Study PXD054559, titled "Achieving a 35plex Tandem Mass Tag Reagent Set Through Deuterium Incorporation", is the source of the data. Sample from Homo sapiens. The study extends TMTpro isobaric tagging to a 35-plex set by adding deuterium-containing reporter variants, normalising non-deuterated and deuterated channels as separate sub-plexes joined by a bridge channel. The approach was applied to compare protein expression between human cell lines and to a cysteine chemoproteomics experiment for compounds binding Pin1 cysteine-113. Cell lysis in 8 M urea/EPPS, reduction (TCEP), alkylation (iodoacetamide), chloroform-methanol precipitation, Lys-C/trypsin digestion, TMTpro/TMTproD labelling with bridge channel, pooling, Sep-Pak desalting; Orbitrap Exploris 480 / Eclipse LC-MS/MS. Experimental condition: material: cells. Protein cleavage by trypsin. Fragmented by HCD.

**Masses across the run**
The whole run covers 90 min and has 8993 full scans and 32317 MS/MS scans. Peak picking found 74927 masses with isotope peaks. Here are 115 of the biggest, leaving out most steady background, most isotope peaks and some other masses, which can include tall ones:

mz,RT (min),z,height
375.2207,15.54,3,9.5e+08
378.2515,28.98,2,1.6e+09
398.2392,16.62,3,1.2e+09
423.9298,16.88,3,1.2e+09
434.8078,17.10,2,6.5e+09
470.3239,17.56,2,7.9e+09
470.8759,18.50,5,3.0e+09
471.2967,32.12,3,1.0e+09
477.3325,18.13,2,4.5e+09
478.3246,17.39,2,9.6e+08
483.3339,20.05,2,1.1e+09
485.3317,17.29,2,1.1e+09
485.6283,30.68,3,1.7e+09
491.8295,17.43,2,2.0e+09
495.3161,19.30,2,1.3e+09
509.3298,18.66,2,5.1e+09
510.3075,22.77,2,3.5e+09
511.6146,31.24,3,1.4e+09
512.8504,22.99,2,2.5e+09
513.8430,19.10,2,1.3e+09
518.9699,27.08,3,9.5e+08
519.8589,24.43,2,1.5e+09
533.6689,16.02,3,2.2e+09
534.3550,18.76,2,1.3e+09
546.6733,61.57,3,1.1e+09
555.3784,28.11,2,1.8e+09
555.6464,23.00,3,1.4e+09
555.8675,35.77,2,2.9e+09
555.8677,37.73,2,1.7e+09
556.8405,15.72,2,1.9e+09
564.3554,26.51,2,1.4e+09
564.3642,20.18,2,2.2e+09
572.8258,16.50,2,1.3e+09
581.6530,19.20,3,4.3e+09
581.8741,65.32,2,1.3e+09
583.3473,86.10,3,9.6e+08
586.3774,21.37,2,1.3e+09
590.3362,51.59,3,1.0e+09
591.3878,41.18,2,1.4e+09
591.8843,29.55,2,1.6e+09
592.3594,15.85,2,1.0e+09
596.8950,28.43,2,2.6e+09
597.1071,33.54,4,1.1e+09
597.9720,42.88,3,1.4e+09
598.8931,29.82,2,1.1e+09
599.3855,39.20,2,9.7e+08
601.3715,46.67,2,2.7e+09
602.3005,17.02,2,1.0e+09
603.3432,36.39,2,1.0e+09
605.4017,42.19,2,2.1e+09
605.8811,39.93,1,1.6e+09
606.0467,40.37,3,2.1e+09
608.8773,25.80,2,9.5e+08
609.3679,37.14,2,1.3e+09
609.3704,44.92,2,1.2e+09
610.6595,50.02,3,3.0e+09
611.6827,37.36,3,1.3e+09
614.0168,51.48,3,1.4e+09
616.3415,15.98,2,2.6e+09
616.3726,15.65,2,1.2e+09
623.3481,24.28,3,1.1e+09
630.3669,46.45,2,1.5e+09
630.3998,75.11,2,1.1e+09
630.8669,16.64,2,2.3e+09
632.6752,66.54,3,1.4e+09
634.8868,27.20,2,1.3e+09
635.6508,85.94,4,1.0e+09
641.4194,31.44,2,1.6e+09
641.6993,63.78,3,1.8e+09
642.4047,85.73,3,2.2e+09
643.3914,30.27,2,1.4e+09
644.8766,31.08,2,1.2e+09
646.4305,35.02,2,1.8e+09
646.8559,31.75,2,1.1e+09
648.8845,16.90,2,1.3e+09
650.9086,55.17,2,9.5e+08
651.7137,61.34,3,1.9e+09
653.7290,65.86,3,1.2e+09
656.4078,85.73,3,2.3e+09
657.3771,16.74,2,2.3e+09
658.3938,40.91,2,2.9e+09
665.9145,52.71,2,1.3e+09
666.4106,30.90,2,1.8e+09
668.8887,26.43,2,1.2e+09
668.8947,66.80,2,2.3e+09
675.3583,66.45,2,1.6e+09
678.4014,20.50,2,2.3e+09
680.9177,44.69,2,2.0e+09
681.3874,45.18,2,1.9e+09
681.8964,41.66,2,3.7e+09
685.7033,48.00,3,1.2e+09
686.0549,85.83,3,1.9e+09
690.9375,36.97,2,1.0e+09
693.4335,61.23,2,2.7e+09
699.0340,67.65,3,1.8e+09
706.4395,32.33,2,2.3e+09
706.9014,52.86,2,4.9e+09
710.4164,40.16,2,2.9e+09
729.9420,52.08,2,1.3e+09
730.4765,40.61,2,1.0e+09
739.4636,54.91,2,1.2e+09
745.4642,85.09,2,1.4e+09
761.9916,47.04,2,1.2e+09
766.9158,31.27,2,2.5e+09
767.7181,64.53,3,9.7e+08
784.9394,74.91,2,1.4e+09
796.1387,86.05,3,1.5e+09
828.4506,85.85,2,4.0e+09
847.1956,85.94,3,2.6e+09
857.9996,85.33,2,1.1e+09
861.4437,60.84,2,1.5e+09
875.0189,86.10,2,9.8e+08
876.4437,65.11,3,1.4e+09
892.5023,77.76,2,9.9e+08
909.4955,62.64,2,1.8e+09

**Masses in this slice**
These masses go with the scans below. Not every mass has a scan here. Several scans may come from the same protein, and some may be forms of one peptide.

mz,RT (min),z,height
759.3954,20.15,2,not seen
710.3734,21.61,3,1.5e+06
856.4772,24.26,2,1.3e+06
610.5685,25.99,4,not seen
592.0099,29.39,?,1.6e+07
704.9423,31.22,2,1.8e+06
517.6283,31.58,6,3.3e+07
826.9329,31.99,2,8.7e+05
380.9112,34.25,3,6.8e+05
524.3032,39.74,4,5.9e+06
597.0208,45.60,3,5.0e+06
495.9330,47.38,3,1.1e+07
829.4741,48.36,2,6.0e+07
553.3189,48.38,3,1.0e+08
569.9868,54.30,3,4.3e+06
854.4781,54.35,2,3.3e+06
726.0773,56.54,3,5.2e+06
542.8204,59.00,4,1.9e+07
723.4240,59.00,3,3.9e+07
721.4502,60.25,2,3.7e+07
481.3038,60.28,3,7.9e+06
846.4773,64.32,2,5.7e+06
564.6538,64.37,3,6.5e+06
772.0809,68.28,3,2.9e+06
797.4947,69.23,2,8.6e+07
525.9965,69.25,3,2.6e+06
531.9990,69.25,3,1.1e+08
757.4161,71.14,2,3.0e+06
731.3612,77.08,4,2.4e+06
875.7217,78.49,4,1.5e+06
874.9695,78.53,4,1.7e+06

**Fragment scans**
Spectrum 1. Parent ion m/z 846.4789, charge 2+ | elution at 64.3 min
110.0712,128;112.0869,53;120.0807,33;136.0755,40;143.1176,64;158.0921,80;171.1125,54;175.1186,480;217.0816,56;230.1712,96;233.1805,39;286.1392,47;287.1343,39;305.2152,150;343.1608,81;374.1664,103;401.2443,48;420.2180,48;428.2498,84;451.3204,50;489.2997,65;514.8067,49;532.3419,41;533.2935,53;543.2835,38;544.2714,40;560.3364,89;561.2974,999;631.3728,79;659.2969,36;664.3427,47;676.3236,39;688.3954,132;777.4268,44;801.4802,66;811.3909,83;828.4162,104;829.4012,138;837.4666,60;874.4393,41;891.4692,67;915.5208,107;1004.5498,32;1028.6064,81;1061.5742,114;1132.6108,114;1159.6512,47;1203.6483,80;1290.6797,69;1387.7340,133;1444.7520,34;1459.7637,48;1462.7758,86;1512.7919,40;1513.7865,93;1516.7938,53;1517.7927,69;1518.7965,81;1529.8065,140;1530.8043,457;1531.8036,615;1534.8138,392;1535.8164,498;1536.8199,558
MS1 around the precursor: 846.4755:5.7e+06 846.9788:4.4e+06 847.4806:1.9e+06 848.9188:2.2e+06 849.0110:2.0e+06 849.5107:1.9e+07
Identified fragments: [(175.1186, "y1"), (420.2180, "y4"), (664.3427, "y6"), (777.4268, "y7"), (891.4692, "y8"), (1004.5498, "y9"), (1061.5742, "y10"), (1132.6108, "y11"), (1203.6483, "y12"), (1290.6797, "y13"), (489.2997, "b2"), (560.3364, "b3"), (631.3728, "b4"), (688.3954, "b5"), (801.4802, "b6"), (915.5208, "b7"), (1028.6064, "b8"), (1159.6512, "b9"), (158.0921, "y1-NH3"), (874.4393, "y8-NH3"), (532.3419, "a3"), (837.4666, "p-H2O^2"), (287.1343, "internal-SAAG"), (112.0869, "imm R-NH3"), (305.2152, "intact tag")]
Top candidate: [TMTpro]-PSAAGINLMIGSTR
Match confidence: very high
From: ATP-dependent RNA helicase A (DHX9, Q08211)

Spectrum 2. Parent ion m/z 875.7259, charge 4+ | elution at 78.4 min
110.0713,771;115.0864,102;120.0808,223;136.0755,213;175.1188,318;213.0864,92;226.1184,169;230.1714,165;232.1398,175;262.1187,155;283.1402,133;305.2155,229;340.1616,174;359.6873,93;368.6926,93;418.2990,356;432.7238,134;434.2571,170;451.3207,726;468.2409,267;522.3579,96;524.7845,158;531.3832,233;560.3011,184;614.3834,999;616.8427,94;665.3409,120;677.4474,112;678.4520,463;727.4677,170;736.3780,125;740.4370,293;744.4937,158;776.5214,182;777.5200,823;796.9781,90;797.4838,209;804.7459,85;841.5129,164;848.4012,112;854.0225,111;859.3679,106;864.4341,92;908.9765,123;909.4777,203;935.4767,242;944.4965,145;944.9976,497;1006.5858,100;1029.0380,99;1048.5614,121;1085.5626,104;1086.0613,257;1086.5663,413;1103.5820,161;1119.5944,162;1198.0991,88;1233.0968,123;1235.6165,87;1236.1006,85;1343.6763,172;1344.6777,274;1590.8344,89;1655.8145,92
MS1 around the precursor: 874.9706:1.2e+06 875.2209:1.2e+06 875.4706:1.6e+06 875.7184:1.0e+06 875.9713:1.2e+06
Identified fragments: [(451.3207, "y1"), (614.3834, "y2"), (727.4677, "y3"), (841.5129, "y4"), (434.2571, "b1"), (665.3409, "b4"), (736.3780, "b5"), (864.4341, "b6"), (935.4767, "b7"), (1048.5614, "b8"), (1119.5944, "b9"), (908.9765, "b15^2"), (944.4965, "b16^2"), (1085.5626, "b19^2"), (560.3011, "b3-H2O"), (226.1184, "internal-GAP"), (283.1402, "internal-PAN"), (340.1616, "internal-NPQ"), (110.0713, "imm H"), (120.0808, "imm F"), (136.0755, "imm Y"), (305.2155, "intact tag"), (909.4777, "b15^2 isotope"), (944.9976, "b16^2 isotope"), (1086.0613, "b19^2 isotope"), (1086.5663, "b19^2 2nd isotope")]
Top candidate: [TMTpro]-EGSSAQALALYVQHGAPANPQNFNIYK[TMTpro] via the M+3 peak
Match confidence: high
From: Intraflagellar transport protein 172 homolog (IFT172, Q9UG01)

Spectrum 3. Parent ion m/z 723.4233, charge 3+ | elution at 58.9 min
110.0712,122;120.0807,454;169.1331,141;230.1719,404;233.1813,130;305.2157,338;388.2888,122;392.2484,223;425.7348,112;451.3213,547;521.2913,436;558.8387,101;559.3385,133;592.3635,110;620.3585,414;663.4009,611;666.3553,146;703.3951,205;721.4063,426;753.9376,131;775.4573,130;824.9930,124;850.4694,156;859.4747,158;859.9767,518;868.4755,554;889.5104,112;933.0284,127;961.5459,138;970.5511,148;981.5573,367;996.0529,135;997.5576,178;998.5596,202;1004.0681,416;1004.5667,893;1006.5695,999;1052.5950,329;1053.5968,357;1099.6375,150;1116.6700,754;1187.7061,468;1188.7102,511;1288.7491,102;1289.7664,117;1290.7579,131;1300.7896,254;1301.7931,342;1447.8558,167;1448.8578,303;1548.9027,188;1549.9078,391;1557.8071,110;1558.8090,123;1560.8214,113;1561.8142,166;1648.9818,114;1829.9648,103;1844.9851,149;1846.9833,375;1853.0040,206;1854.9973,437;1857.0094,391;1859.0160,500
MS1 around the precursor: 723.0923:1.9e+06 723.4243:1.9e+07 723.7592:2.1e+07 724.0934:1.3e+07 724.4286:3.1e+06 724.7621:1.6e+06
Identified fragments: [(451.3213, "y1"), (663.4009, "y3"), (1116.6700, "y7"), (558.8387, "y7^2"), (1187.7061, "y8"), (1300.7896, "y9"), (1447.8558, "y10"), (1548.9027, "y11"), (392.2484, "b1"), (521.2913, "b2"), (620.3585, "b3"), (721.4063, "b4"), (868.4755, "b5"), (981.5573, "b6"), (1052.5950, "b7"), (859.4747, "b13^2"), (1099.6375, "y7-NH3"), (703.3951, "b4-H2O"), (850.4694, "b5-H2O"), (592.3635, "a3"), (666.3553, "internal-PVTRPD"), (120.0807, "imm F"), (305.2157, "intact tag"), (559.3385, "y7^2 isotope"), (1053.5968, "b7 isotope"), (1188.7102, "y8 isotope"), (1301.7931, "y9 isotope")]
Top candidate: [TMTpro]-SEVTFLAPVTRPDK[TMTpro]
Match confidence: very high
From: Oxaloacetate tautomerase FAHD2A, mitochondrial (FAHD2A, Q96GK7)

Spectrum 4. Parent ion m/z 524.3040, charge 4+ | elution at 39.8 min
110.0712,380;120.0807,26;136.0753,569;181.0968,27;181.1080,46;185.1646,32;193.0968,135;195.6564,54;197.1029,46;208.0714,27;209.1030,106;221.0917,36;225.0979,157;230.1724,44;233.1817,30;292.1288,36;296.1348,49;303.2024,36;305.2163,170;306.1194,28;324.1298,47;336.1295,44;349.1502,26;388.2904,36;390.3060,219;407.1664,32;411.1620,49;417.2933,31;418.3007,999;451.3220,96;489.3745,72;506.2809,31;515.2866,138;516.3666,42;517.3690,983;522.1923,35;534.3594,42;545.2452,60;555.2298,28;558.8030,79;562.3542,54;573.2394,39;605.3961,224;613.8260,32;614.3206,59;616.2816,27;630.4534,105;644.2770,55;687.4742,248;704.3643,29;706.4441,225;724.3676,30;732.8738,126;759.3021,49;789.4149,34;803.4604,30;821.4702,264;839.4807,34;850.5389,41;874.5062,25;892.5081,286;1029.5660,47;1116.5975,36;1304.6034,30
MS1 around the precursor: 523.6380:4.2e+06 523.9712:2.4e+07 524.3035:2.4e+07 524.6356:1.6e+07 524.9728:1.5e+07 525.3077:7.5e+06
Identified fragments: [(451.3220, "y1"), (534.3594, "y2"), (605.3961, "y3"), (303.2024, "y3^2"), (706.4441, "y4"), (821.4702, "y5"), (892.5081, "y6"), (1029.5660, "y7"), (515.2866, "y7^2"), (1116.5975, "y8"), (558.8030, "y8^2"), (704.3643, "y10^2"), (732.8738, "y11^2"), (789.4149, "y12^2"), (418.3007, "b1"), (517.3690, "b2"), (630.4534, "b3"), (687.4742, "b4"), (850.5389, "b5"), (803.4604, "y5-H2O"), (874.5062, "y6-H2O"), (506.2809, "y7-H2O^2"), (613.8260, "y9-H2O^2"), (614.3206, "y9-NH3^2"), (724.3676, "y11-NH3^2"), (390.3060, "a1"), (489.3745, "a2"), (181.1080, "internal-HA-CO"), (193.0968, "internal-GY-CO"), (197.1029, "internal-SH-CO"), (209.1030, "internal-HA"), (221.0917, "internal-GY"), (225.0979, "internal-SH"), (292.1288, "internal-YQ"), (296.1348, "internal-SHA"), (324.1298, "internal-HAD"), (349.1502, "internal-GYQ"), (411.1620, "internal-SHAD"), (110.0712, "imm H"), (136.0753, "imm Y"), (305.2163, "intact tag")]
Top candidate: [TMTpro]-IVIGYQSHADTAT[Dehydrated]K[TMTpro]
Match confidence: high
From: Eukaryotic translation initiation factor 4E (EIF4E, P06730)

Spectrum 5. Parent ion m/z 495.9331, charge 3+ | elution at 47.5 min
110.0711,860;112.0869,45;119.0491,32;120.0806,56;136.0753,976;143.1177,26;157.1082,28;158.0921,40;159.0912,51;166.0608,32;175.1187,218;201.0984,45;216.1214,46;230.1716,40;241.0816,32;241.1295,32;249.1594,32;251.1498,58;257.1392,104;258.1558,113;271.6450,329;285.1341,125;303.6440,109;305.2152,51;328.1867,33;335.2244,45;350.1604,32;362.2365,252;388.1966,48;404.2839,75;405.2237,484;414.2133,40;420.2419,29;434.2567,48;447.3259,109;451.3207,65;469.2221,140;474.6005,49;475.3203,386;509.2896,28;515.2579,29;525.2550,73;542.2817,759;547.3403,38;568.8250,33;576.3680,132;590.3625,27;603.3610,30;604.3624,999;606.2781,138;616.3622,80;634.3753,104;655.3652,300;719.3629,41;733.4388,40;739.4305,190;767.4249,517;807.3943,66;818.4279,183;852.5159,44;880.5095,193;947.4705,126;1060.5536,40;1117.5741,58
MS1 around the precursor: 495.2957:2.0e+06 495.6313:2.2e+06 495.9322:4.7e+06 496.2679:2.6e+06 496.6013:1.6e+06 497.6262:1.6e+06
Identified fragments: [(175.1187, "y1"), (469.2221, "y3"), (606.2781, "y4"), (303.6440, "y4^2"), (719.3629, "y5"), (362.2365, "b1"), (475.3203, "b2"), (604.3624, "b3"), (767.4249, "b4"), (880.5095, "b5"), (509.2896, "b6^2"), (157.1082, "y1-H2O"), (158.0921, "y1-NH3"), (258.1558, "y2-CH4SO"), (405.2237, "y3-CH4SO"), (542.2817, "y4-CH4SO"), (271.6450, "y4-CH4SO^2"), (655.3652, "y5-CH4SO"), (818.4279, "y6-CH4SO"), (947.4705, "y7-CH4SO"), (1060.5536, "y8-CH4SO"), (447.3259, "a2"), (576.3680, "a3"), (739.4305, "a4"), (852.5159, "a5"), (474.6005, "p-CH4SO^3"), (251.1498, "internal-LH"), (257.1392, "internal-HF-CO"), (285.1341, "internal-HF"), (414.2133, "internal-YLH"), (110.0711, "imm H"), (112.0869, "imm R-NH3"), (120.0806, "imm F"), (136.0753, "imm Y"), (305.2152, "intact tag")]
Top candidate: [TMTpro]-GLEYLHFM[Oxidation]R
Match confidence: very high
From: Serine/threonine-protein kinase 3 (STK3, Q13188) (or a close relative)

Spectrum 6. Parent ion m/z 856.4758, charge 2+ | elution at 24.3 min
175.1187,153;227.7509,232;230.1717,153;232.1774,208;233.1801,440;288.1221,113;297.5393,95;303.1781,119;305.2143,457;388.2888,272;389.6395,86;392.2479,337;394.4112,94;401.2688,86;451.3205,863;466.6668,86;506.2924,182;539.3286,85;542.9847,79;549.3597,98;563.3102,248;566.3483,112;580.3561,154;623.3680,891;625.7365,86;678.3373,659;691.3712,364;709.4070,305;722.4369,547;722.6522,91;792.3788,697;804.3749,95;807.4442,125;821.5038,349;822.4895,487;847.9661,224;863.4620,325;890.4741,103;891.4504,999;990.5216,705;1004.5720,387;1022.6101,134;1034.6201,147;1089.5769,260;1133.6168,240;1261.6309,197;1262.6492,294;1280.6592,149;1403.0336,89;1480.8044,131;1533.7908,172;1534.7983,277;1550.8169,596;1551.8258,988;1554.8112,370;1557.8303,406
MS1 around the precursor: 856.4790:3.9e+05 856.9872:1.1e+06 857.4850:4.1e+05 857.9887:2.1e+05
Identified fragments: [(451.3205, "y1"), (566.3483, "y2"), (623.3680, "y3"), (722.4369, "y4"), (821.5038, "y5"), (1034.6201, "y7"), (392.2479, "b1"), (506.2924, "b2"), (563.3102, "b3"), (678.3373, "b4"), (792.3788, "b5"), (891.4504, "b6"), (990.5216, "b7"), (1089.5769, "b8"), (1261.6309, "b10"), (847.9661, "p-NH3^2"), (305.2143, "intact tag")]
Top candidate: [TMTpro]-SNGDNVVVGDK[TMTpro]
Match confidence: very high
From: Inositol 1,4,5-trisphosphate-gated calcium channel ITPR3 (ITPR3, Q14573)

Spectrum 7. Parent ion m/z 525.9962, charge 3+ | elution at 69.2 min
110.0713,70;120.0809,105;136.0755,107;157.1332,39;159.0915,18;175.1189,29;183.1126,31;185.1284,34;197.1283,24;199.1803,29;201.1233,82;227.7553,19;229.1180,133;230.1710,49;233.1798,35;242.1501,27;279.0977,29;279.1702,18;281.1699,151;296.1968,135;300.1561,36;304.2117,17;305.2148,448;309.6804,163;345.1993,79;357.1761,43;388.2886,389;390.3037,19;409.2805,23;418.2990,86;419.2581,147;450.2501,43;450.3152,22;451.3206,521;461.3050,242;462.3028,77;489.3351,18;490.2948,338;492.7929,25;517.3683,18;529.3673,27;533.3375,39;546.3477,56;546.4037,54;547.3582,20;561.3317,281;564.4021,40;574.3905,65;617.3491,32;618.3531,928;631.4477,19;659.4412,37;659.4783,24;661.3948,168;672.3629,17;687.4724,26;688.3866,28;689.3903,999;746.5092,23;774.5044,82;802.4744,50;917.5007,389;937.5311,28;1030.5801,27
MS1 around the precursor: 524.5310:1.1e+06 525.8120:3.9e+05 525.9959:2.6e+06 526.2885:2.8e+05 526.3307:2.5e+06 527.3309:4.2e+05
Identified fragments: no ion series assigned
Top candidate: no confident match

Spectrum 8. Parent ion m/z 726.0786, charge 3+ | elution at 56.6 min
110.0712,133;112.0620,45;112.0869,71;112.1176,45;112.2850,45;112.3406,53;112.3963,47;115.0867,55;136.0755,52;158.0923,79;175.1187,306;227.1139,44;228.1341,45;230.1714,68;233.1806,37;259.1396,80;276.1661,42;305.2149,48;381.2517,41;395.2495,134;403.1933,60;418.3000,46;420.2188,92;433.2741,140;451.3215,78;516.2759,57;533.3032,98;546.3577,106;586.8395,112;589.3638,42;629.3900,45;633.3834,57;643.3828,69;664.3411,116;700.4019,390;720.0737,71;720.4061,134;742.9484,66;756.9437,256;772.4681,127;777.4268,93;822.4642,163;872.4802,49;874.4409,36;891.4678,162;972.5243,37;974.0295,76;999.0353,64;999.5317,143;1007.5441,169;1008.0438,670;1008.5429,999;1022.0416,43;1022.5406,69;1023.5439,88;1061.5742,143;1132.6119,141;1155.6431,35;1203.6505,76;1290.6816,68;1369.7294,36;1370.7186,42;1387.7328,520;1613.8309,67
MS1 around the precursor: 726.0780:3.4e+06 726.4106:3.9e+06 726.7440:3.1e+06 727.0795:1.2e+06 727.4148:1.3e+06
Relative to scan 1, the neutral mass is about 484.27 Da heavier. Shared peaks include that scan's y4, y6, y7, y8, y10, y11, y12 and y13.
Identified fragments: [(175.1187, "y1"), (276.1661, "y2"), (420.2188, "y4"), (533.3032, "y5"), (664.3411, "y6"), (777.4268, "y7"), (891.4678, "y8"), (1061.5742, "y10"), (1132.6119, "y11"), (1203.6505, "y12"), (1290.6816, "y13"), (1387.7328, "y14"), (872.4802, "y17^2"), (433.2741, "b1"), (546.3577, "b2"), (633.3834, "b3"), (395.2495, "b4^2"), (586.8395, "b9^2"), (643.3828, "b10^2"), (700.4019, "b11^2"), (756.9437, "b12^2"), (822.4642, "b13^2"), (158.0923, "y1-NH3"), (259.1396, "y2-NH3"), (403.1933, "y4-NH3"), (516.2759, "y5-NH3"), (874.4409, "y8-NH3"), (1369.7294, "y14-H2O"), (1370.7186, "y14-NH3"), (1613.8309, "y16-NH3"), (772.4681, "b4-NH3"), (1155.6431, "b9-NH3"), (720.0737, "p-H2O^3"), (720.4061, "p-NH3^3"), (228.1341, "internal-IN"), (112.0869, "imm R-NH3"), (305.2149, "intact tag")]
Top candidate: [TMTpro]-QISRPSAAGINLMIGSTR
Match confidence: very high
From: ATP-dependent RNA helicase A (DHX9, Q08211)

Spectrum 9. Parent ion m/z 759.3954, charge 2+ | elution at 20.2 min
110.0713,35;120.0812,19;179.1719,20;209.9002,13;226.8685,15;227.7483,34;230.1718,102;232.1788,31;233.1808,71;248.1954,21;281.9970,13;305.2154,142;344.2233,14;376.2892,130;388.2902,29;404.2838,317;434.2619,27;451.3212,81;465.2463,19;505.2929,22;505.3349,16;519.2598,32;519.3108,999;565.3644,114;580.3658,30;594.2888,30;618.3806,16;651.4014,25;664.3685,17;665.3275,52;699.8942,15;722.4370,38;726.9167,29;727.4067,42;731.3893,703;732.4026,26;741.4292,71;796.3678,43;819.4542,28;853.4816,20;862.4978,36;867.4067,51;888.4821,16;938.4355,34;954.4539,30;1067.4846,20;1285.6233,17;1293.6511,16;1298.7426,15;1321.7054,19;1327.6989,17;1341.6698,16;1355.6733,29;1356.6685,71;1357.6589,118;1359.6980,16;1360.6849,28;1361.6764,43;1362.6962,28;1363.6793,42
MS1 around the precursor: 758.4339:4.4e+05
Identified fragments: [(451.3212, "y1"), (580.3658, "y2"), (651.4014, "y3"), (722.4370, "y4"), (853.4816, "y5"), (465.2463, "b1"), (594.2888, "b2"), (665.3275, "b3"), (796.3678, "b4"), (867.4067, "b5"), (938.4355, "b6"), (1067.4846, "b7"), (305.2154, "intact tag")]
Top candidate: [TMTpro]-C[Carbamidomethyl]EAMAAEK[TMTpro]
Match confidence: high
From: Vesicle transport protein USE1 (USE1, Q9NZ43)

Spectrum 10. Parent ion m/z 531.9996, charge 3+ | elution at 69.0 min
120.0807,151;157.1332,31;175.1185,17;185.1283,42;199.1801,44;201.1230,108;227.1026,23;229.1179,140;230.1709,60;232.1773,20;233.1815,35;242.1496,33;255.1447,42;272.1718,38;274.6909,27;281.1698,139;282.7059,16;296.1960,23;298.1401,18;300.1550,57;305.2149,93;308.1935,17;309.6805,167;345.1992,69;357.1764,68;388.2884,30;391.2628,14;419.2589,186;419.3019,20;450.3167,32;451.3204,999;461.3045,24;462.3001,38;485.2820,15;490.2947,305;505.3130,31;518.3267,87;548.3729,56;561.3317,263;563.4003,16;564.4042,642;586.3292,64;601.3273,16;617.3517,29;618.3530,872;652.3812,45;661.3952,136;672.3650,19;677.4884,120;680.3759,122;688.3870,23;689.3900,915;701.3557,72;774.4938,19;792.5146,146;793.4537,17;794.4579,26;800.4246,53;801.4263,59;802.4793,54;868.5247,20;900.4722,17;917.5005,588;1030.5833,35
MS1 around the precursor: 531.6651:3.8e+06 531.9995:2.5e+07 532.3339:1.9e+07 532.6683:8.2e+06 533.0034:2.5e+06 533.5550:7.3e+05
Identified fragments: [(451.3204, "y1"), (564.4042, "y2"), (282.7059, "y2^2"), (677.4884, "y3"), (792.5146, "y4"), (419.2589, "b1"), (490.2947, "b2"), (561.3317, "b3"), (618.3530, "b4"), (689.3900, "b5"), (802.4793, "b6"), (917.5005, "b7"), (1030.5833, "b8"), (601.3273, "b4-NH3"), (672.3650, "b5-NH3"), (900.4722, "b7-NH3"), (391.2628, "a1"), (462.3001, "a2"), (661.3952, "a5"), (157.1332, "internal-AL-CO"), (185.1283, "internal-AL"), (201.1230, "internal-LD-CO"), (229.1179, "internal-LD"), (242.1496, "internal-GAL"), (300.1550, "internal-ALD"), (357.1764, "internal-GALD"), (305.2149, "intact tag")]
Top candidate: [TMTpro]-NAAGALDLLK[TMTpro]
Match confidence: very high
From: Transcription elongation factor A protein 1 (TCEA1, P23193)

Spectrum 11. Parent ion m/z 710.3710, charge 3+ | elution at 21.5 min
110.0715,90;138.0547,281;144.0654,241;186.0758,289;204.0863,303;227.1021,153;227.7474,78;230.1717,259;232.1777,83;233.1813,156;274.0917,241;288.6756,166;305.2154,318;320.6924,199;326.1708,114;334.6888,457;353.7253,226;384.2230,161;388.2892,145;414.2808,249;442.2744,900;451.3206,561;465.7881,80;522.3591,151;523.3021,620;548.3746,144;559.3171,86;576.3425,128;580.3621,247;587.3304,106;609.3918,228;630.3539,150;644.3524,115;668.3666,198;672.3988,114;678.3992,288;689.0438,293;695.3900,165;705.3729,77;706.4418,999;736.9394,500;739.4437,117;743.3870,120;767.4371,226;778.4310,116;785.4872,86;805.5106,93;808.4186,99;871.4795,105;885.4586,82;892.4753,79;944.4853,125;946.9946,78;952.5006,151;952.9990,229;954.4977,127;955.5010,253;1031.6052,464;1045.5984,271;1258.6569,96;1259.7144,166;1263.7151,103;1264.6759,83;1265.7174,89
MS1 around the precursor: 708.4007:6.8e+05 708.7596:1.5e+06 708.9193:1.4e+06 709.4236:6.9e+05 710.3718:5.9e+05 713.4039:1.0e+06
Identified fragments: [(451.3206, "y1"), (580.3621, "y2"), (695.3900, "y3"), (576.3425, "b2"), (288.6756, "b2^2"), (465.7881, "b5^2"), (1045.5984, "b6"), (523.3021, "b6^2"), (587.3304, "b7^2"), (644.3524, "b8^2"), (778.4310, "y4-CH4SO"), (892.4753, "y5-CH4SO"), (559.3171, "b2-NH3"), (672.3988, "b3-NH3"), (785.4872, "b4-NH3"), (689.0438, "p-CH4SO^3"), (305.2154, "intact tag")]
Top candidate: [TMTpro]-RDLIQDQNM[Oxidation]DEK[TMTpro]
Match confidence: high
From: Pinin (PNN, Q9H307)

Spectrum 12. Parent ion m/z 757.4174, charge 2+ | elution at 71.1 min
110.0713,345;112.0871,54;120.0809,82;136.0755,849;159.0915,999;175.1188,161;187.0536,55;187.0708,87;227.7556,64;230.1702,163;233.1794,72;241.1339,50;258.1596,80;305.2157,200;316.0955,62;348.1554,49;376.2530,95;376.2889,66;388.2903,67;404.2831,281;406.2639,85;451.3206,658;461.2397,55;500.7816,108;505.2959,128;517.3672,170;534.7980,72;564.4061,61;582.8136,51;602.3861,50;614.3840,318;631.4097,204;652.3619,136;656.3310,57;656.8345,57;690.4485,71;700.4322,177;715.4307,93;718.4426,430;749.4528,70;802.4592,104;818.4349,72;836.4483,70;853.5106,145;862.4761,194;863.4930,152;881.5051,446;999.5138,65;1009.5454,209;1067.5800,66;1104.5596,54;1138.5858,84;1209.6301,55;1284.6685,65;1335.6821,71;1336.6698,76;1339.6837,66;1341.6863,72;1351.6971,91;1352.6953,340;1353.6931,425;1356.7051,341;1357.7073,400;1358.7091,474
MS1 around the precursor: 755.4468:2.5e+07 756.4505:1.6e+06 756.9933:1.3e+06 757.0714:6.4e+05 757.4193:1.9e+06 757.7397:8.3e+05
Identified fragments: [(175.1188, "y1"), (862.4761, "y8"), (1009.5454, "y9"), (1138.5858, "y10"), (376.2530, "b1"), (505.2959, "b2"), (652.3619, "b3"), (836.4483, "b5"), (999.5138, "b6"), (818.4349, "b5-H2O"), (112.0871, "imm R-NH3"), (120.0809, "imm F"), (136.0755, "imm Y"), (305.2157, "intact tag")]
Top candidate: [TMTpro]-AEFPSYLLGGR
Match confidence: very high
From: Nipped-B-like protein (NIPBL, Q6KC79)
Probable co-eluting peptide: [TMTpro]-VLNSYWVGEDSTYK[TMTpro], 3+, precursor 757.07. Ions: y1 451.3206, b2 517.3672, y2 614.3840, b3 631.4097, y3 715.4307, b4 718.4426, y4 802.4592, b5 881.5051, b6 1067.5800

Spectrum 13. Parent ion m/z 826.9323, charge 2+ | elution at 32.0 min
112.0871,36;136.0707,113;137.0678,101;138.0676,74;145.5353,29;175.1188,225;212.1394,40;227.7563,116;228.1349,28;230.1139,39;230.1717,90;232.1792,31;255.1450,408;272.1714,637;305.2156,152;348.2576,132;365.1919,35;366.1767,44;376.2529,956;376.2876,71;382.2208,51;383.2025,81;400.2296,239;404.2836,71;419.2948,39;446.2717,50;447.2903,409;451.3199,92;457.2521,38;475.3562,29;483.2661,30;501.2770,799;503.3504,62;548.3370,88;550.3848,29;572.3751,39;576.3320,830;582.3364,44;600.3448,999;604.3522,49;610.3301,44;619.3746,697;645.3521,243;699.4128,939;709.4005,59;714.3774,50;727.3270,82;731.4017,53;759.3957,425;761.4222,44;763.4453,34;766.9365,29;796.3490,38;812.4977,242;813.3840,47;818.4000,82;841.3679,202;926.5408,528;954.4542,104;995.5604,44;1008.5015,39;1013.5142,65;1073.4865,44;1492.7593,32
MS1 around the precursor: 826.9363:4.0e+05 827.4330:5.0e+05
Identified fragments: [(175.1188, "y1"), (272.1714, "y2"), (400.2296, "y3"), (501.2770, "y4"), (600.3448, "y5"), (699.4128, "y6"), (812.4977, "y7"), (926.5408, "y8"), (376.2529, "b1"), (447.2903, "b2"), (576.3320, "b3"), (727.3270, "b4"), (841.3679, "b5"), (954.4542, "b6"), (255.1450, "y2-NH3"), (382.2208, "y3-H2O"), (383.2025, "y3-NH3"), (483.2661, "y4-H2O"), (582.3364, "y5-H2O"), (348.2576, "a1"), (419.2948, "a2"), (548.3370, "a3"), (228.1349, "internal-NI"), (230.1139, "internal-TQ"), (112.0871, "imm R-NH3"), (305.2156, "intact tag")]
Top candidate: [TMTpro]-AAEC[Trioxidation]NIVVTQPR
Match confidence: high
From: ATP-dependent RNA helicase A (DHX9, Q08211)

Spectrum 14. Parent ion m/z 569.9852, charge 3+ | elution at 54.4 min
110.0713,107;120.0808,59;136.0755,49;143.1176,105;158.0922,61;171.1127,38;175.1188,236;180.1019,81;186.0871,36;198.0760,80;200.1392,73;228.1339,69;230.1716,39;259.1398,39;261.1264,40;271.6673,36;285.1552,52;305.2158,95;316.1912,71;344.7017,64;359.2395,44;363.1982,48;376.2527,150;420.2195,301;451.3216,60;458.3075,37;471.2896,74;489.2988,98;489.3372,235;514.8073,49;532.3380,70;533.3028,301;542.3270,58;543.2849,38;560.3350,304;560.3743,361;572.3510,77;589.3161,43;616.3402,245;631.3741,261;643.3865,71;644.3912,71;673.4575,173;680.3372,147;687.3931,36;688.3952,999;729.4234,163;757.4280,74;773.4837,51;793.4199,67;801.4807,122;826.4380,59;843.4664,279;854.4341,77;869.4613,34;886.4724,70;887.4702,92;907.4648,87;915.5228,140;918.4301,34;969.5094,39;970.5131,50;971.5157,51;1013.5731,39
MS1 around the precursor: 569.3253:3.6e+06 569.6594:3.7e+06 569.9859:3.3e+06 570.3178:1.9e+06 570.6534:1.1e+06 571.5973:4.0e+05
Compared with scan 1, the neutral mass is about 15.99 Da heavier. Shared peaks include that scan's b2, b3, b4, b5, b6, b7, y1 and y4. Shifted by that mass: that scan's y6 to 680.3372, y7 to 793.4199, y8 to 907.4648.
Identified fragments: [(175.1188, "y1"), (363.1982, "y3"), (420.2195, "y4"), (533.3028, "y5"), (680.3372, "y6"), (793.4199, "y7"), (907.4648, "y8"), (489.2988, "b2"), (560.3350, "b3"), (631.3741, "b4"), (688.3952, "b5"), (801.4807, "b6"), (915.5228, "b7"), (158.0922, "y1-NH3"), (259.1398, "y2-NH3"), (616.3402, "y6-CH4SO"), (729.4234, "y7-CH4SO"), (843.4664, "y8-CH4SO"), (1013.5731, "y10-CH4SO"), (471.2896, "b2-H2O"), (542.3270, "b3-H2O"), (532.3380, "a3"), (773.4837, "a6"), (143.1176, "internal-GI-CO"), (171.1127, "internal-GI"), (200.1392, "internal-IN-CO"), (228.1339, "internal-IN"), (261.1264, "internal-LM[Oxidation]"), (285.1552, "internal-GIN"), (305.2158, "intact tag")]
Top candidate: [TMTpro]-PSAAGINLM[Oxidation]IGSTR
Match confidence: very high
From: ATP-dependent RNA helicase A (DHX9, Q08211)

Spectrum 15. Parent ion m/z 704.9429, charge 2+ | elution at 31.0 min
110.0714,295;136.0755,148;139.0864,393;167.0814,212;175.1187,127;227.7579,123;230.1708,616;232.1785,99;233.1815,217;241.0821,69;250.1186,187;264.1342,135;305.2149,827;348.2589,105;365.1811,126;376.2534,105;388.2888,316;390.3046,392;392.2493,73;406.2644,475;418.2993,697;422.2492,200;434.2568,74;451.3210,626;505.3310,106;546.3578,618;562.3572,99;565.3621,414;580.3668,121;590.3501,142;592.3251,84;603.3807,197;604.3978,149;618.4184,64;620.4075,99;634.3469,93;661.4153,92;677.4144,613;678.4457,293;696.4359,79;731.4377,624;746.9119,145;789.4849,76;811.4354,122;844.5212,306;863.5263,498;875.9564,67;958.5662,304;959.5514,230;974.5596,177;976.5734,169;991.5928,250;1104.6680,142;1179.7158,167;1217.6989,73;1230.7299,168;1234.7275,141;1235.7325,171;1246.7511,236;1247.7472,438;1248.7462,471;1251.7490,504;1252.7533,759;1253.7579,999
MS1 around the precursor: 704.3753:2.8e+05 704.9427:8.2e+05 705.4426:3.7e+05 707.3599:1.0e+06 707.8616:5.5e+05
Identified fragments: [(451.3210, "y1"), (565.3621, "y2"), (678.4457, "y3"), (863.5263, "y5"), (991.5928, "y6"), (418.2993, "b1"), (546.3578, "b2"), (603.3807, "b3"), (731.4377, "b4"), (844.5212, "b5"), (958.5662, "b6"), (661.4153, "y3-NH3"), (789.4849, "y4-NH3"), (974.5596, "y6-NH3"), (390.3046, "a1"), (696.4359, "p-NH3^2"), (305.2149, "intact tag")]
Top candidate: [TMTpro]-LQGQLNK[TMTpro]
Match confidence: very high
From: Ecotropic viral integration site 5 protein homolog (EVI5, O60447)

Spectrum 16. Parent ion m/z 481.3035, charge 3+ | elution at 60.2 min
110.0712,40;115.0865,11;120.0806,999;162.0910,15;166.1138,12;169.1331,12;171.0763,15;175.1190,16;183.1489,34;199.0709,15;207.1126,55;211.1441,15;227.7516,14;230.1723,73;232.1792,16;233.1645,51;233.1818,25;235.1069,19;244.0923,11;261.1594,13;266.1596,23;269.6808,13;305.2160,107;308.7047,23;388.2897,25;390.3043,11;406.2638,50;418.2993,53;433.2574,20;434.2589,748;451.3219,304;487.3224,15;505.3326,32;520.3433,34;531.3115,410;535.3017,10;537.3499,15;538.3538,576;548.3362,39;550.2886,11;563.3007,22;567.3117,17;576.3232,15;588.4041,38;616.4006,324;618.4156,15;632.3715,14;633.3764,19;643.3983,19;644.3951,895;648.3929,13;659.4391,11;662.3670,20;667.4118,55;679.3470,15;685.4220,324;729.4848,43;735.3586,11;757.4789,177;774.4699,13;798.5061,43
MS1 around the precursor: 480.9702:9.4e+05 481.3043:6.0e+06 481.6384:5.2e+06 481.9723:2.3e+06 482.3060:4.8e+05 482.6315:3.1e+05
Identified fragments: [(451.3219, "y1"), (538.3538, "y2"), (269.6808, "y2^2"), (685.4220, "y3"), (798.5061, "y4"), (434.2589, "b1"), (531.3115, "b2"), (644.3951, "b3"), (757.4789, "b4"), (520.3433, "y2-H2O"), (667.4118, "y3-H2O"), (406.2638, "a1"), (616.4006, "a3"), (729.4848, "a4"), (183.1489, "internal-PI-CO"), (207.1126, "internal-FS-CO"), (211.1441, "internal-PI"), (233.1645, "internal-IF-CO"), (235.1069, "internal-FS"), (261.1594, "internal-IF"), (120.0806, "imm F"), (305.2160, "intact tag")]
Top candidate: [TMTpro]-EPIIFSK[TMTpro]
Match confidence: very high
From: Oxaloacetate tautomerase FAHD2A, mitochondrial (FAHD2A, Q96GK7) (or a close relative)

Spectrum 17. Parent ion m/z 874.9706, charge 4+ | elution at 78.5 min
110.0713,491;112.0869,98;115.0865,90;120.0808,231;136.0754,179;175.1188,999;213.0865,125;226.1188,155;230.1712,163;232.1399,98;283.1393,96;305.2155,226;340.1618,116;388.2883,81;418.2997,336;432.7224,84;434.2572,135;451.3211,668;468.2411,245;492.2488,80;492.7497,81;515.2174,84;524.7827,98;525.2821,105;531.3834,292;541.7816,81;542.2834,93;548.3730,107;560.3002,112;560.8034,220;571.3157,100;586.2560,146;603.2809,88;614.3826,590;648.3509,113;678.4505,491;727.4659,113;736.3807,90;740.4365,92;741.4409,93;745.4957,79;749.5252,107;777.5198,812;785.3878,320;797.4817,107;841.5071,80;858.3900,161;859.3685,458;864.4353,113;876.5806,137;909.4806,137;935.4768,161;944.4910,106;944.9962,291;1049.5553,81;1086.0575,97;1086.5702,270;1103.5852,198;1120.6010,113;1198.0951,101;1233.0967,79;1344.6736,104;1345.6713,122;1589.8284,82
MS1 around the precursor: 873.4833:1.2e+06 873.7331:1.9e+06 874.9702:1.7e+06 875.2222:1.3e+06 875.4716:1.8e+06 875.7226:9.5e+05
Identified fragments: [(451.3211, "y1"), (614.3826, "y2"), (727.4659, "y3"), (841.5071, "y4"), (434.2572, "b1"), (736.3807, "b5"), (864.4353, "b6"), (935.4768, "b7"), (944.4910, "b16^2"), (560.3002, "b3-H2O"), (226.1188, "internal-GAP"), (283.1393, "internal-PAN"), (340.1618, "internal-NPQ"), (110.0713, "imm H"), (120.0808, "imm F"), (136.0754, "imm Y"), (305.2155, "intact tag")]
Top candidate: [TMTpro]-EGSSAQALALYVQHGAPANPQNFNIYK[TMTpro]
Match confidence: high
From: Intraflagellar transport protein 172 homolog (IFT172, Q9UG01)

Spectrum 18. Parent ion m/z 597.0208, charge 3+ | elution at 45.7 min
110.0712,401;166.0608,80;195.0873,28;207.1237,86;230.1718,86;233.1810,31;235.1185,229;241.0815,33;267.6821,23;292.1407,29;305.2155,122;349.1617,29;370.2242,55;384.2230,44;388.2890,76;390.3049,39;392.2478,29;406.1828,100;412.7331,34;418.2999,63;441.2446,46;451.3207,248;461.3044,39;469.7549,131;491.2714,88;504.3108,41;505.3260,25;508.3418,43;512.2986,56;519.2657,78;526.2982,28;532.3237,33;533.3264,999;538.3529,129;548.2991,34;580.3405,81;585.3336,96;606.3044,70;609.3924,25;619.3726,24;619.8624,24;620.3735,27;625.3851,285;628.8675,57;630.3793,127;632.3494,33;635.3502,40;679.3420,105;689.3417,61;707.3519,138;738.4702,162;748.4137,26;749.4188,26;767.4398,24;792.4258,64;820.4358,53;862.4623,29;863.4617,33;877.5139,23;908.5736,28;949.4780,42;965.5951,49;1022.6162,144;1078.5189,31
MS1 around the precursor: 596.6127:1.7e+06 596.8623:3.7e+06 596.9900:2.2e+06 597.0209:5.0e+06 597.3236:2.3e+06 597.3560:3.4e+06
Identified fragments: [(451.3207, "y1"), (538.3529, "y2"), (625.3851, "y3"), (738.4702, "y4"), (908.5736, "y6"), (965.5951, "y7"), (1022.6162, "y8"), (580.3405, "y9^2"), (628.8675, "y10^2"), (418.2999, "b1"), (533.3264, "b2"), (630.3793, "b3"), (767.4398, "b4"), (384.2230, "b4^2"), (412.7331, "b5^2"), (441.2446, "b6^2"), (469.7549, "b7^2"), (526.2982, "b8^2"), (619.8624, "y10-H2O^2"), (390.3049, "a1"), (505.3260, "a2"), (195.0873, "internal-HG"), (207.1237, "internal-PH-CO"), (235.1185, "internal-PH"), (292.1407, "internal-PHG"), (349.1617, "internal-PHGG"), (406.1828, "internal-PHGGG"), (519.2657, "internal-PHGGGL"), (110.0712, "imm H"), (305.2155, "intact tag")]
Top candidate: [TMTpro]-LDPHGGGLLSSK[TMTpro]
Match confidence: very high
From: Nipped-B-like protein (NIPBL, Q6KC79)
Probable co-eluting peptide: [TMTpro]-GDAMIMEETGK[TMTpro], 3+, precursor 597.32. Ions: y2 508.3418, b3 548.2991, y3 609.3924, b4 679.3420, b5 792.4258

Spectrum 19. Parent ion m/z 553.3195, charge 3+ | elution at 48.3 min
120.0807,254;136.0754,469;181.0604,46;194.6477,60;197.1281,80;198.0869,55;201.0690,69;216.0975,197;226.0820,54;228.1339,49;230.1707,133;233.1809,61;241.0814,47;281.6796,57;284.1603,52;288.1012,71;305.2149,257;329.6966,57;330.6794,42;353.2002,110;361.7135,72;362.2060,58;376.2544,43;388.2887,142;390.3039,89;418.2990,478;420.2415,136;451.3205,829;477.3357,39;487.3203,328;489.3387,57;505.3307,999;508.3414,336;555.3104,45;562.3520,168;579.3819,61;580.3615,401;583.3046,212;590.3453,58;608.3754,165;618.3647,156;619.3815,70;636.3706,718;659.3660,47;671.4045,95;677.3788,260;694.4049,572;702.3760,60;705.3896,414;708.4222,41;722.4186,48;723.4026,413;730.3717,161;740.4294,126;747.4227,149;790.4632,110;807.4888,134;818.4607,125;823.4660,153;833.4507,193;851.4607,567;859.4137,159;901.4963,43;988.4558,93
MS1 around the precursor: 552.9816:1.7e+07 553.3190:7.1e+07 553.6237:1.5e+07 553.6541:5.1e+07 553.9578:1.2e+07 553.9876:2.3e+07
Identified fragments: [(451.3205, "y1"), (580.3615, "y2"), (694.4049, "y3"), (807.4888, "y4"), (418.2990, "b1"), (505.3307, "b2"), (636.3706, "b3"), (723.4026, "b4"), (851.4607, "b5"), (562.3520, "y2-H2O"), (281.6796, "y2-H2O^2"), (677.3788, "y3-NH3"), (790.4632, "y4-NH3"), (487.3203, "b2-H2O"), (618.3647, "b3-H2O"), (705.3896, "b4-H2O"), (833.4507, "b5-H2O"), (390.3039, "a1"), (477.3357, "a2"), (608.3754, "a3"), (823.4660, "a5"), (198.0869, "internal-SQ-H2O"), (216.0975, "internal-SQ"), (228.1339, "internal-LN"), (305.2149, "intact tag")]
Top candidate: [TMTpro]-LSMSQLNEK[TMTpro]
Match confidence: very high
From: ATP-dependent RNA helicase A (DHX9, Q08211)
Probable co-eluting peptide: [TMTpro]-DYFEEYGK[TMTpro], 3+, precursor 553.62. Ions: y2 508.3414, b2 583.3046, y3 671.4045, b3 730.3717, b4 859.4137, b5 988.4558

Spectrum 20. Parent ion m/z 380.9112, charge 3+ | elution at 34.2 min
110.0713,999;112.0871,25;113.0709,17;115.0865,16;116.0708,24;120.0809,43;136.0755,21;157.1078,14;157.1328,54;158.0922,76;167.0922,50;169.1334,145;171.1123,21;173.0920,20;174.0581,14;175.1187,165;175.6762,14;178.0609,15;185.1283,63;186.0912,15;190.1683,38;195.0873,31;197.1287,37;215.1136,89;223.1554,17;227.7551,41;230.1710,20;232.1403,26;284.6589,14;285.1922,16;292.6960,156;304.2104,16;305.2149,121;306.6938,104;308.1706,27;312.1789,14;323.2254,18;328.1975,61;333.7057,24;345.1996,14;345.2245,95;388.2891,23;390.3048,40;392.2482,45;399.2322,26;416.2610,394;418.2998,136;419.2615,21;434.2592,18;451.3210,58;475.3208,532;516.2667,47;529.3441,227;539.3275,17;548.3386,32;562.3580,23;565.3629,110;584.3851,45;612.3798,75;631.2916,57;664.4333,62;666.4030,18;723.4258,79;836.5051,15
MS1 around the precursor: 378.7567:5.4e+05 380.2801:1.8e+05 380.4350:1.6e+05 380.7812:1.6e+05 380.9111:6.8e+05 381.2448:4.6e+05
Identified fragments: [(175.1187, "y1"), (232.1403, "y2"), (345.2245, "y3"), (416.2610, "y4"), (529.3441, "y5"), (666.4030, "y6"), (333.7057, "y6^2"), (723.4258, "y7"), (418.2998, "b1"), (475.3208, "b2"), (612.3798, "b3"), (306.6938, "b3^2"), (157.1078, "y1-H2O"), (158.0922, "y1-NH3"), (215.1136, "y2-NH3"), (328.1975, "y3-NH3"), (399.2322, "y4-NH3"), (390.3048, "a1"), (584.3851, "a3"), (157.1328, "internal-LA-CO"), (167.0922, "internal-GH-CO"), (171.1123, "internal-LG"), (185.1283, "internal-LA"), (195.0873, "internal-GH"), (308.1706, "internal-GHL"), (110.0713, "imm H"), (112.0871, "imm R-NH3"), (305.2149, "intact tag")]
Top candidate: [TMTpro]-LGHLALGR
Match confidence: very high
From: E3 ubiquitin-protein ligase NEURL1B (NEURL1B, A8MQ27)

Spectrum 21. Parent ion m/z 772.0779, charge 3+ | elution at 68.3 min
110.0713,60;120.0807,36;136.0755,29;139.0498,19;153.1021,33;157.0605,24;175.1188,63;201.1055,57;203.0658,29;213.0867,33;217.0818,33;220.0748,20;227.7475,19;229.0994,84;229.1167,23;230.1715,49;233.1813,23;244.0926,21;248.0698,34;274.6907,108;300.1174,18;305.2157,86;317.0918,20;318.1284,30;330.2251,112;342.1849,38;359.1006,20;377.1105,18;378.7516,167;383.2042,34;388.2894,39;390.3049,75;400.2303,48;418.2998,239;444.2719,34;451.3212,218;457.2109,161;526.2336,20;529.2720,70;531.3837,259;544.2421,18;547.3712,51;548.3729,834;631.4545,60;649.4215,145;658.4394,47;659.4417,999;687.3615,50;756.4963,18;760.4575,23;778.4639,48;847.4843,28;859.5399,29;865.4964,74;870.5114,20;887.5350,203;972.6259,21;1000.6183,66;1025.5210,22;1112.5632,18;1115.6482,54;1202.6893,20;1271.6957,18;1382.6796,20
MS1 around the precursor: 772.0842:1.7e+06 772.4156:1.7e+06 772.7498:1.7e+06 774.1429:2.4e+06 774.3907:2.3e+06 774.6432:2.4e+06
Identified fragments: [(451.3212, "y1"), (548.3729, "y2"), (274.6907, "y2^2"), (649.4215, "y3"), (778.4639, "y4"), (865.4964, "y5"), (1025.5210, "y6"), (1112.5632, "y7"), (418.2998, "b1"), (531.3837, "b2"), (659.4417, "b3"), (756.4963, "b4"), (887.5350, "b5"), (1000.6183, "b6"), (1115.6482, "b7"), (1202.6893, "b8"), (760.4575, "y4-H2O"), (847.4843, "y5-H2O"), (870.5114, "b5-NH3"), (1271.6957, "b9-H2O"), (390.3049, "a1"), (859.5399, "a5"), (972.6259, "a6"), (201.1055, "internal-PM-CO"), (203.0658, "internal-DS"), (217.0818, "internal-SE"), (220.0748, "internal-SC[Carbamidomethyl]-CO"), (229.0994, "internal-PM"), (229.1167, "internal-LD"), (248.0698, "internal-SC[Carbamidomethyl]"), (300.1174, "internal-SET-H2O"), (318.1284, "internal-SET"), (342.1849, "internal-PML"), (359.1006, "internal-C[Carbamidomethyl]SE-H2O"), (377.1105, "internal-C[Carbamidomethyl]SE"), (457.2109, "internal-PMLD"), (544.2421, "internal-PMLDS"), (305.2157, "intact tag")]
Top candidate: [TMTpro]-ILQPMLDSSC[Carbamidomethyl]SETPK[TMTpro]
Match confidence: very high
From: Homeobox protein PKNOX1 (PKNOX1, P55347)

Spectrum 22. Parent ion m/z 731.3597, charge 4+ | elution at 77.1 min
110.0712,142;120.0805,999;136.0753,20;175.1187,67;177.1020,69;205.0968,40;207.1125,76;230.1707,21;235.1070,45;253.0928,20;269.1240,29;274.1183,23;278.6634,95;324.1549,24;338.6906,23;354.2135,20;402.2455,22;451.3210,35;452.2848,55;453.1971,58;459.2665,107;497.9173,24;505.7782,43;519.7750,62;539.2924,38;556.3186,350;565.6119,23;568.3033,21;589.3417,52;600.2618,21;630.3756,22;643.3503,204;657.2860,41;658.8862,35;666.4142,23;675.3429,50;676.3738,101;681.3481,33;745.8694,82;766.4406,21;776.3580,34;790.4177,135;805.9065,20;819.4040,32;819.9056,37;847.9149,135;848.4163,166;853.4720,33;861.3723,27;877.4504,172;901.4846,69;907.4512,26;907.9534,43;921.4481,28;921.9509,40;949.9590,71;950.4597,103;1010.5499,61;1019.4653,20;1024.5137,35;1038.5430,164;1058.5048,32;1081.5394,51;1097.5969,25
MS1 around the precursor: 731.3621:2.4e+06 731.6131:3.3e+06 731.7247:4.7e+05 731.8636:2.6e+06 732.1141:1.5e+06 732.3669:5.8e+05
Identified fragments: [(175.1187, "y1"), (402.2455, "y4"), (459.2665, "y5"), (556.3186, "y6"), (278.6634, "y6^2"), (643.3503, "y7"), (790.4177, "y8"), (877.4504, "y9"), (1024.5137, "y10"), (1081.5394, "y11"), (452.2848, "b1"), (589.3417, "b2"), (676.3738, "b3"), (338.6906, "b3^2"), (901.4846, "b5"), (1038.5430, "b6"), (519.7750, "b6^2"), (568.3033, "b7^2"), (681.3481, "b9^2"), (745.8694, "b10^2"), (819.4040, "b11^2"), (847.9149, "b12^2"), (565.6119, "b12^3"), (921.4481, "b13^2"), (949.9590, "b14^2"), (539.2924, "y6-NH3"), (1058.5048, "b16-NH3^2"), (1010.5499, "a6"), (177.1020, "internal-FG-CO"), (205.0968, "internal-FG"), (207.1125, "internal-FS-CO"), (235.1070, "internal-FS"), (269.1240, "internal-PGGG"), (324.1549, "internal-PPE"), (453.1971, "internal-PPEE"), (600.2618, "internal-PPEEF"), (657.2860, "internal-PPEEFG"), (110.0712, "imm H"), (120.0805, "imm F"), (819.9056, "b11^2 isotope"), (848.4163, "b12^2 isotope"), (921.9509, "b13^2 isotope"), (950.4597, "b14^2 isotope")]
Top candidate: [TMTpro]-FHSPQHPPEEFGFGFSFSPGGGIR
Match confidence: very high
From: HCLS1-associated protein X-1 (HAX1, O00165)

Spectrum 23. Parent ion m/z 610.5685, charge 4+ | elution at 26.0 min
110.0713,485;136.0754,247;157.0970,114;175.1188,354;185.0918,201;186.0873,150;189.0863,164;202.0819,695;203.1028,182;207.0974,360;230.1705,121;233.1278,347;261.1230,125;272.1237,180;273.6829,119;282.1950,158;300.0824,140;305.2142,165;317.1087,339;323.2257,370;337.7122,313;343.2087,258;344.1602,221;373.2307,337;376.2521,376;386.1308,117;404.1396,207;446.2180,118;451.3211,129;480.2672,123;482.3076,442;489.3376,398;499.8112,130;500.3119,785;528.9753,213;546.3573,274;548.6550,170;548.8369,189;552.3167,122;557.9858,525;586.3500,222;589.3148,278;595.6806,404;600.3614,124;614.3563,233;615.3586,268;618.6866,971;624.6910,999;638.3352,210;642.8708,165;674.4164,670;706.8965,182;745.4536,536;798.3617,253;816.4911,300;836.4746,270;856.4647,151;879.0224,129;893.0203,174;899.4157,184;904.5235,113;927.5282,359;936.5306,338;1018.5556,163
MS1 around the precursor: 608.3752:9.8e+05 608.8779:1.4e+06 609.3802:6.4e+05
Identified fragments: [(175.1188, "y1"), (343.2087, "y3"), (480.2672, "y4"), (638.3352, "y6"), (798.3617, "y7"), (899.4157, "y8"), (500.3119, "b3^2"), (548.8369, "b4^2"), (614.3563, "b5^2"), (642.8708, "b6^2"), (706.8965, "b7^2"), (110.0713, "imm H"), (305.2142, "intact tag")]
Top candidate: [TMTpro]-K[TMTpro]FDPMGQQTC[Carbamidomethyl]SAHPAR
Match confidence: very high
From: H/ACA ribonucleoprotein complex subunit 3 (NOP10, Q9NPE3)

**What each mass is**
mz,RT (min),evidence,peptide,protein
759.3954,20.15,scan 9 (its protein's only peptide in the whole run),[TMTpro]-C[Carbamidomethyl]EAMAAEK[TMTpro],USE1 (rests on one peptide)
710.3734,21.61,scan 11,[TMTpro]-RDLIQDQNM[Oxidation]DEK[TMTpro],PNN
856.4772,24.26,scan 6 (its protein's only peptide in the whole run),[TMTpro]-SNGDNVVVGDK[TMTpro],ITPR3 (rests on one peptide)
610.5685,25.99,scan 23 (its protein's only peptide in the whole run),[TMTpro]-K[TMTpro]FDPMGQQTC[Carbamidomethyl]SAHPAR,NOP10 (rests on one peptide)
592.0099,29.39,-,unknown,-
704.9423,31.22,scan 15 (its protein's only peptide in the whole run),[TMTpro]-LQGQLNK[TMTpro],EVI5 (rests on one peptide)
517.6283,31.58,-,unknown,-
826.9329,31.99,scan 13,[TMTpro]-AAEC[Trioxidation]NIVVTQPR,DHX9
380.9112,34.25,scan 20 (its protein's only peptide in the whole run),[TMTpro]-LGHLALGR,NEURL1B (rests on one peptide)
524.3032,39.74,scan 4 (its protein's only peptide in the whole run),[TMTpro]-IVIGYQSHADTAT[Dehydrated]K[TMTpro],EIF4E (rests on one peptide)
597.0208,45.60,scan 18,[TMTpro]-LDPHGGGLLSSK[TMTpro],NIPBL
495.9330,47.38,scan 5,[TMTpro]-GLEYLHFM[Oxidation]R,STK3 (or a close relative)
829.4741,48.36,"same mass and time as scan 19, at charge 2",[TMTpro]-LSMSQLNEK[TMTpro],DHX9
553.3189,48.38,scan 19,[TMTpro]-LSMSQLNEK[TMTpro],DHX9
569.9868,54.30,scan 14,[TMTpro]-PSAAGINLM[Oxidation]IGSTR,DHX9
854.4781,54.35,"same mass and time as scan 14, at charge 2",[TMTpro]-PSAAGINLM[Oxidation]IGSTR,DHX9
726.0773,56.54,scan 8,[TMTpro]-QISRPSAAGINLMIGSTR,DHX9
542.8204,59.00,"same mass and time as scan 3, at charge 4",[TMTpro]-SEVTFLAPVTRPDK[TMTpro],FAHD2A
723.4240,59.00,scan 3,[TMTpro]-SEVTFLAPVTRPDK[TMTpro],FAHD2A
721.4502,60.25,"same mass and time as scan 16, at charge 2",[TMTpro]-EPIIFSK[TMTpro],FAHD2A (or a close relative)
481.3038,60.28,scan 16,[TMTpro]-EPIIFSK[TMTpro],FAHD2A (or a close relative)
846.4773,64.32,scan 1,[TMTpro]-PSAAGINLMIGSTR,DHX9
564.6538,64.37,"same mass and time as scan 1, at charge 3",[TMTpro]-PSAAGINLMIGSTR,DHX9
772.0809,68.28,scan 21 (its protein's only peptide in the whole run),[TMTpro]-ILQPMLDSSC[Carbamidomethyl]SETPK[TMTpro],PKNOX1 (rests on one peptide)
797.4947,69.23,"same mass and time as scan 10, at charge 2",[TMTpro]-NAAGALDLLK[TMTpro],TCEA1
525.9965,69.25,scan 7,unknown,-
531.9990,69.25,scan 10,[TMTpro]-NAAGALDLLK[TMTpro],TCEA1
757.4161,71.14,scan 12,[TMTpro]-AEFPSYLLGGR,NIPBL
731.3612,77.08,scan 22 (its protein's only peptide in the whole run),[TMTpro]-FHSPQHPPEEFGFGFSFSPGGGIR,HAX1 (rests on one peptide)
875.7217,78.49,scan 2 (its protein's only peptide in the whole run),[TMTpro]-EGSSAQALALYVQHGAPANPQNFNIYK[TMTpro] via the M+3 peak,IFT172 (rests on one peptide)
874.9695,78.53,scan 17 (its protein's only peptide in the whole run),[TMTpro]-EGSSAQALALYVQHGAPANPQNFNIYK[TMTpro],IFT172 (rests on one peptide)

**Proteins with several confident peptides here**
- Scans 1, 8, 13, 14 and 19: 4 peptides of ATP-dependent RNA helicase A (DHX9, Q08211). These scans cover residues 435-446, 622-630 and 1137-1154 of its 1270 residues.
- Scans 3 and 16: 2 peptides of Oxaloacetate tautomerase FAHD2A, mitochondrial (FAHD2A, Q96GK7). These scans cover residues 94-107 and 129-135 of its 314 residues. 1 of the peptides could also come from a close relative.
- Scans 12 and 18: 2 peptides of Nipped-B-like protein (NIPBL, Q6KC79). These scans cover residues 939-949 and 1358-1369 of its 2804 residues.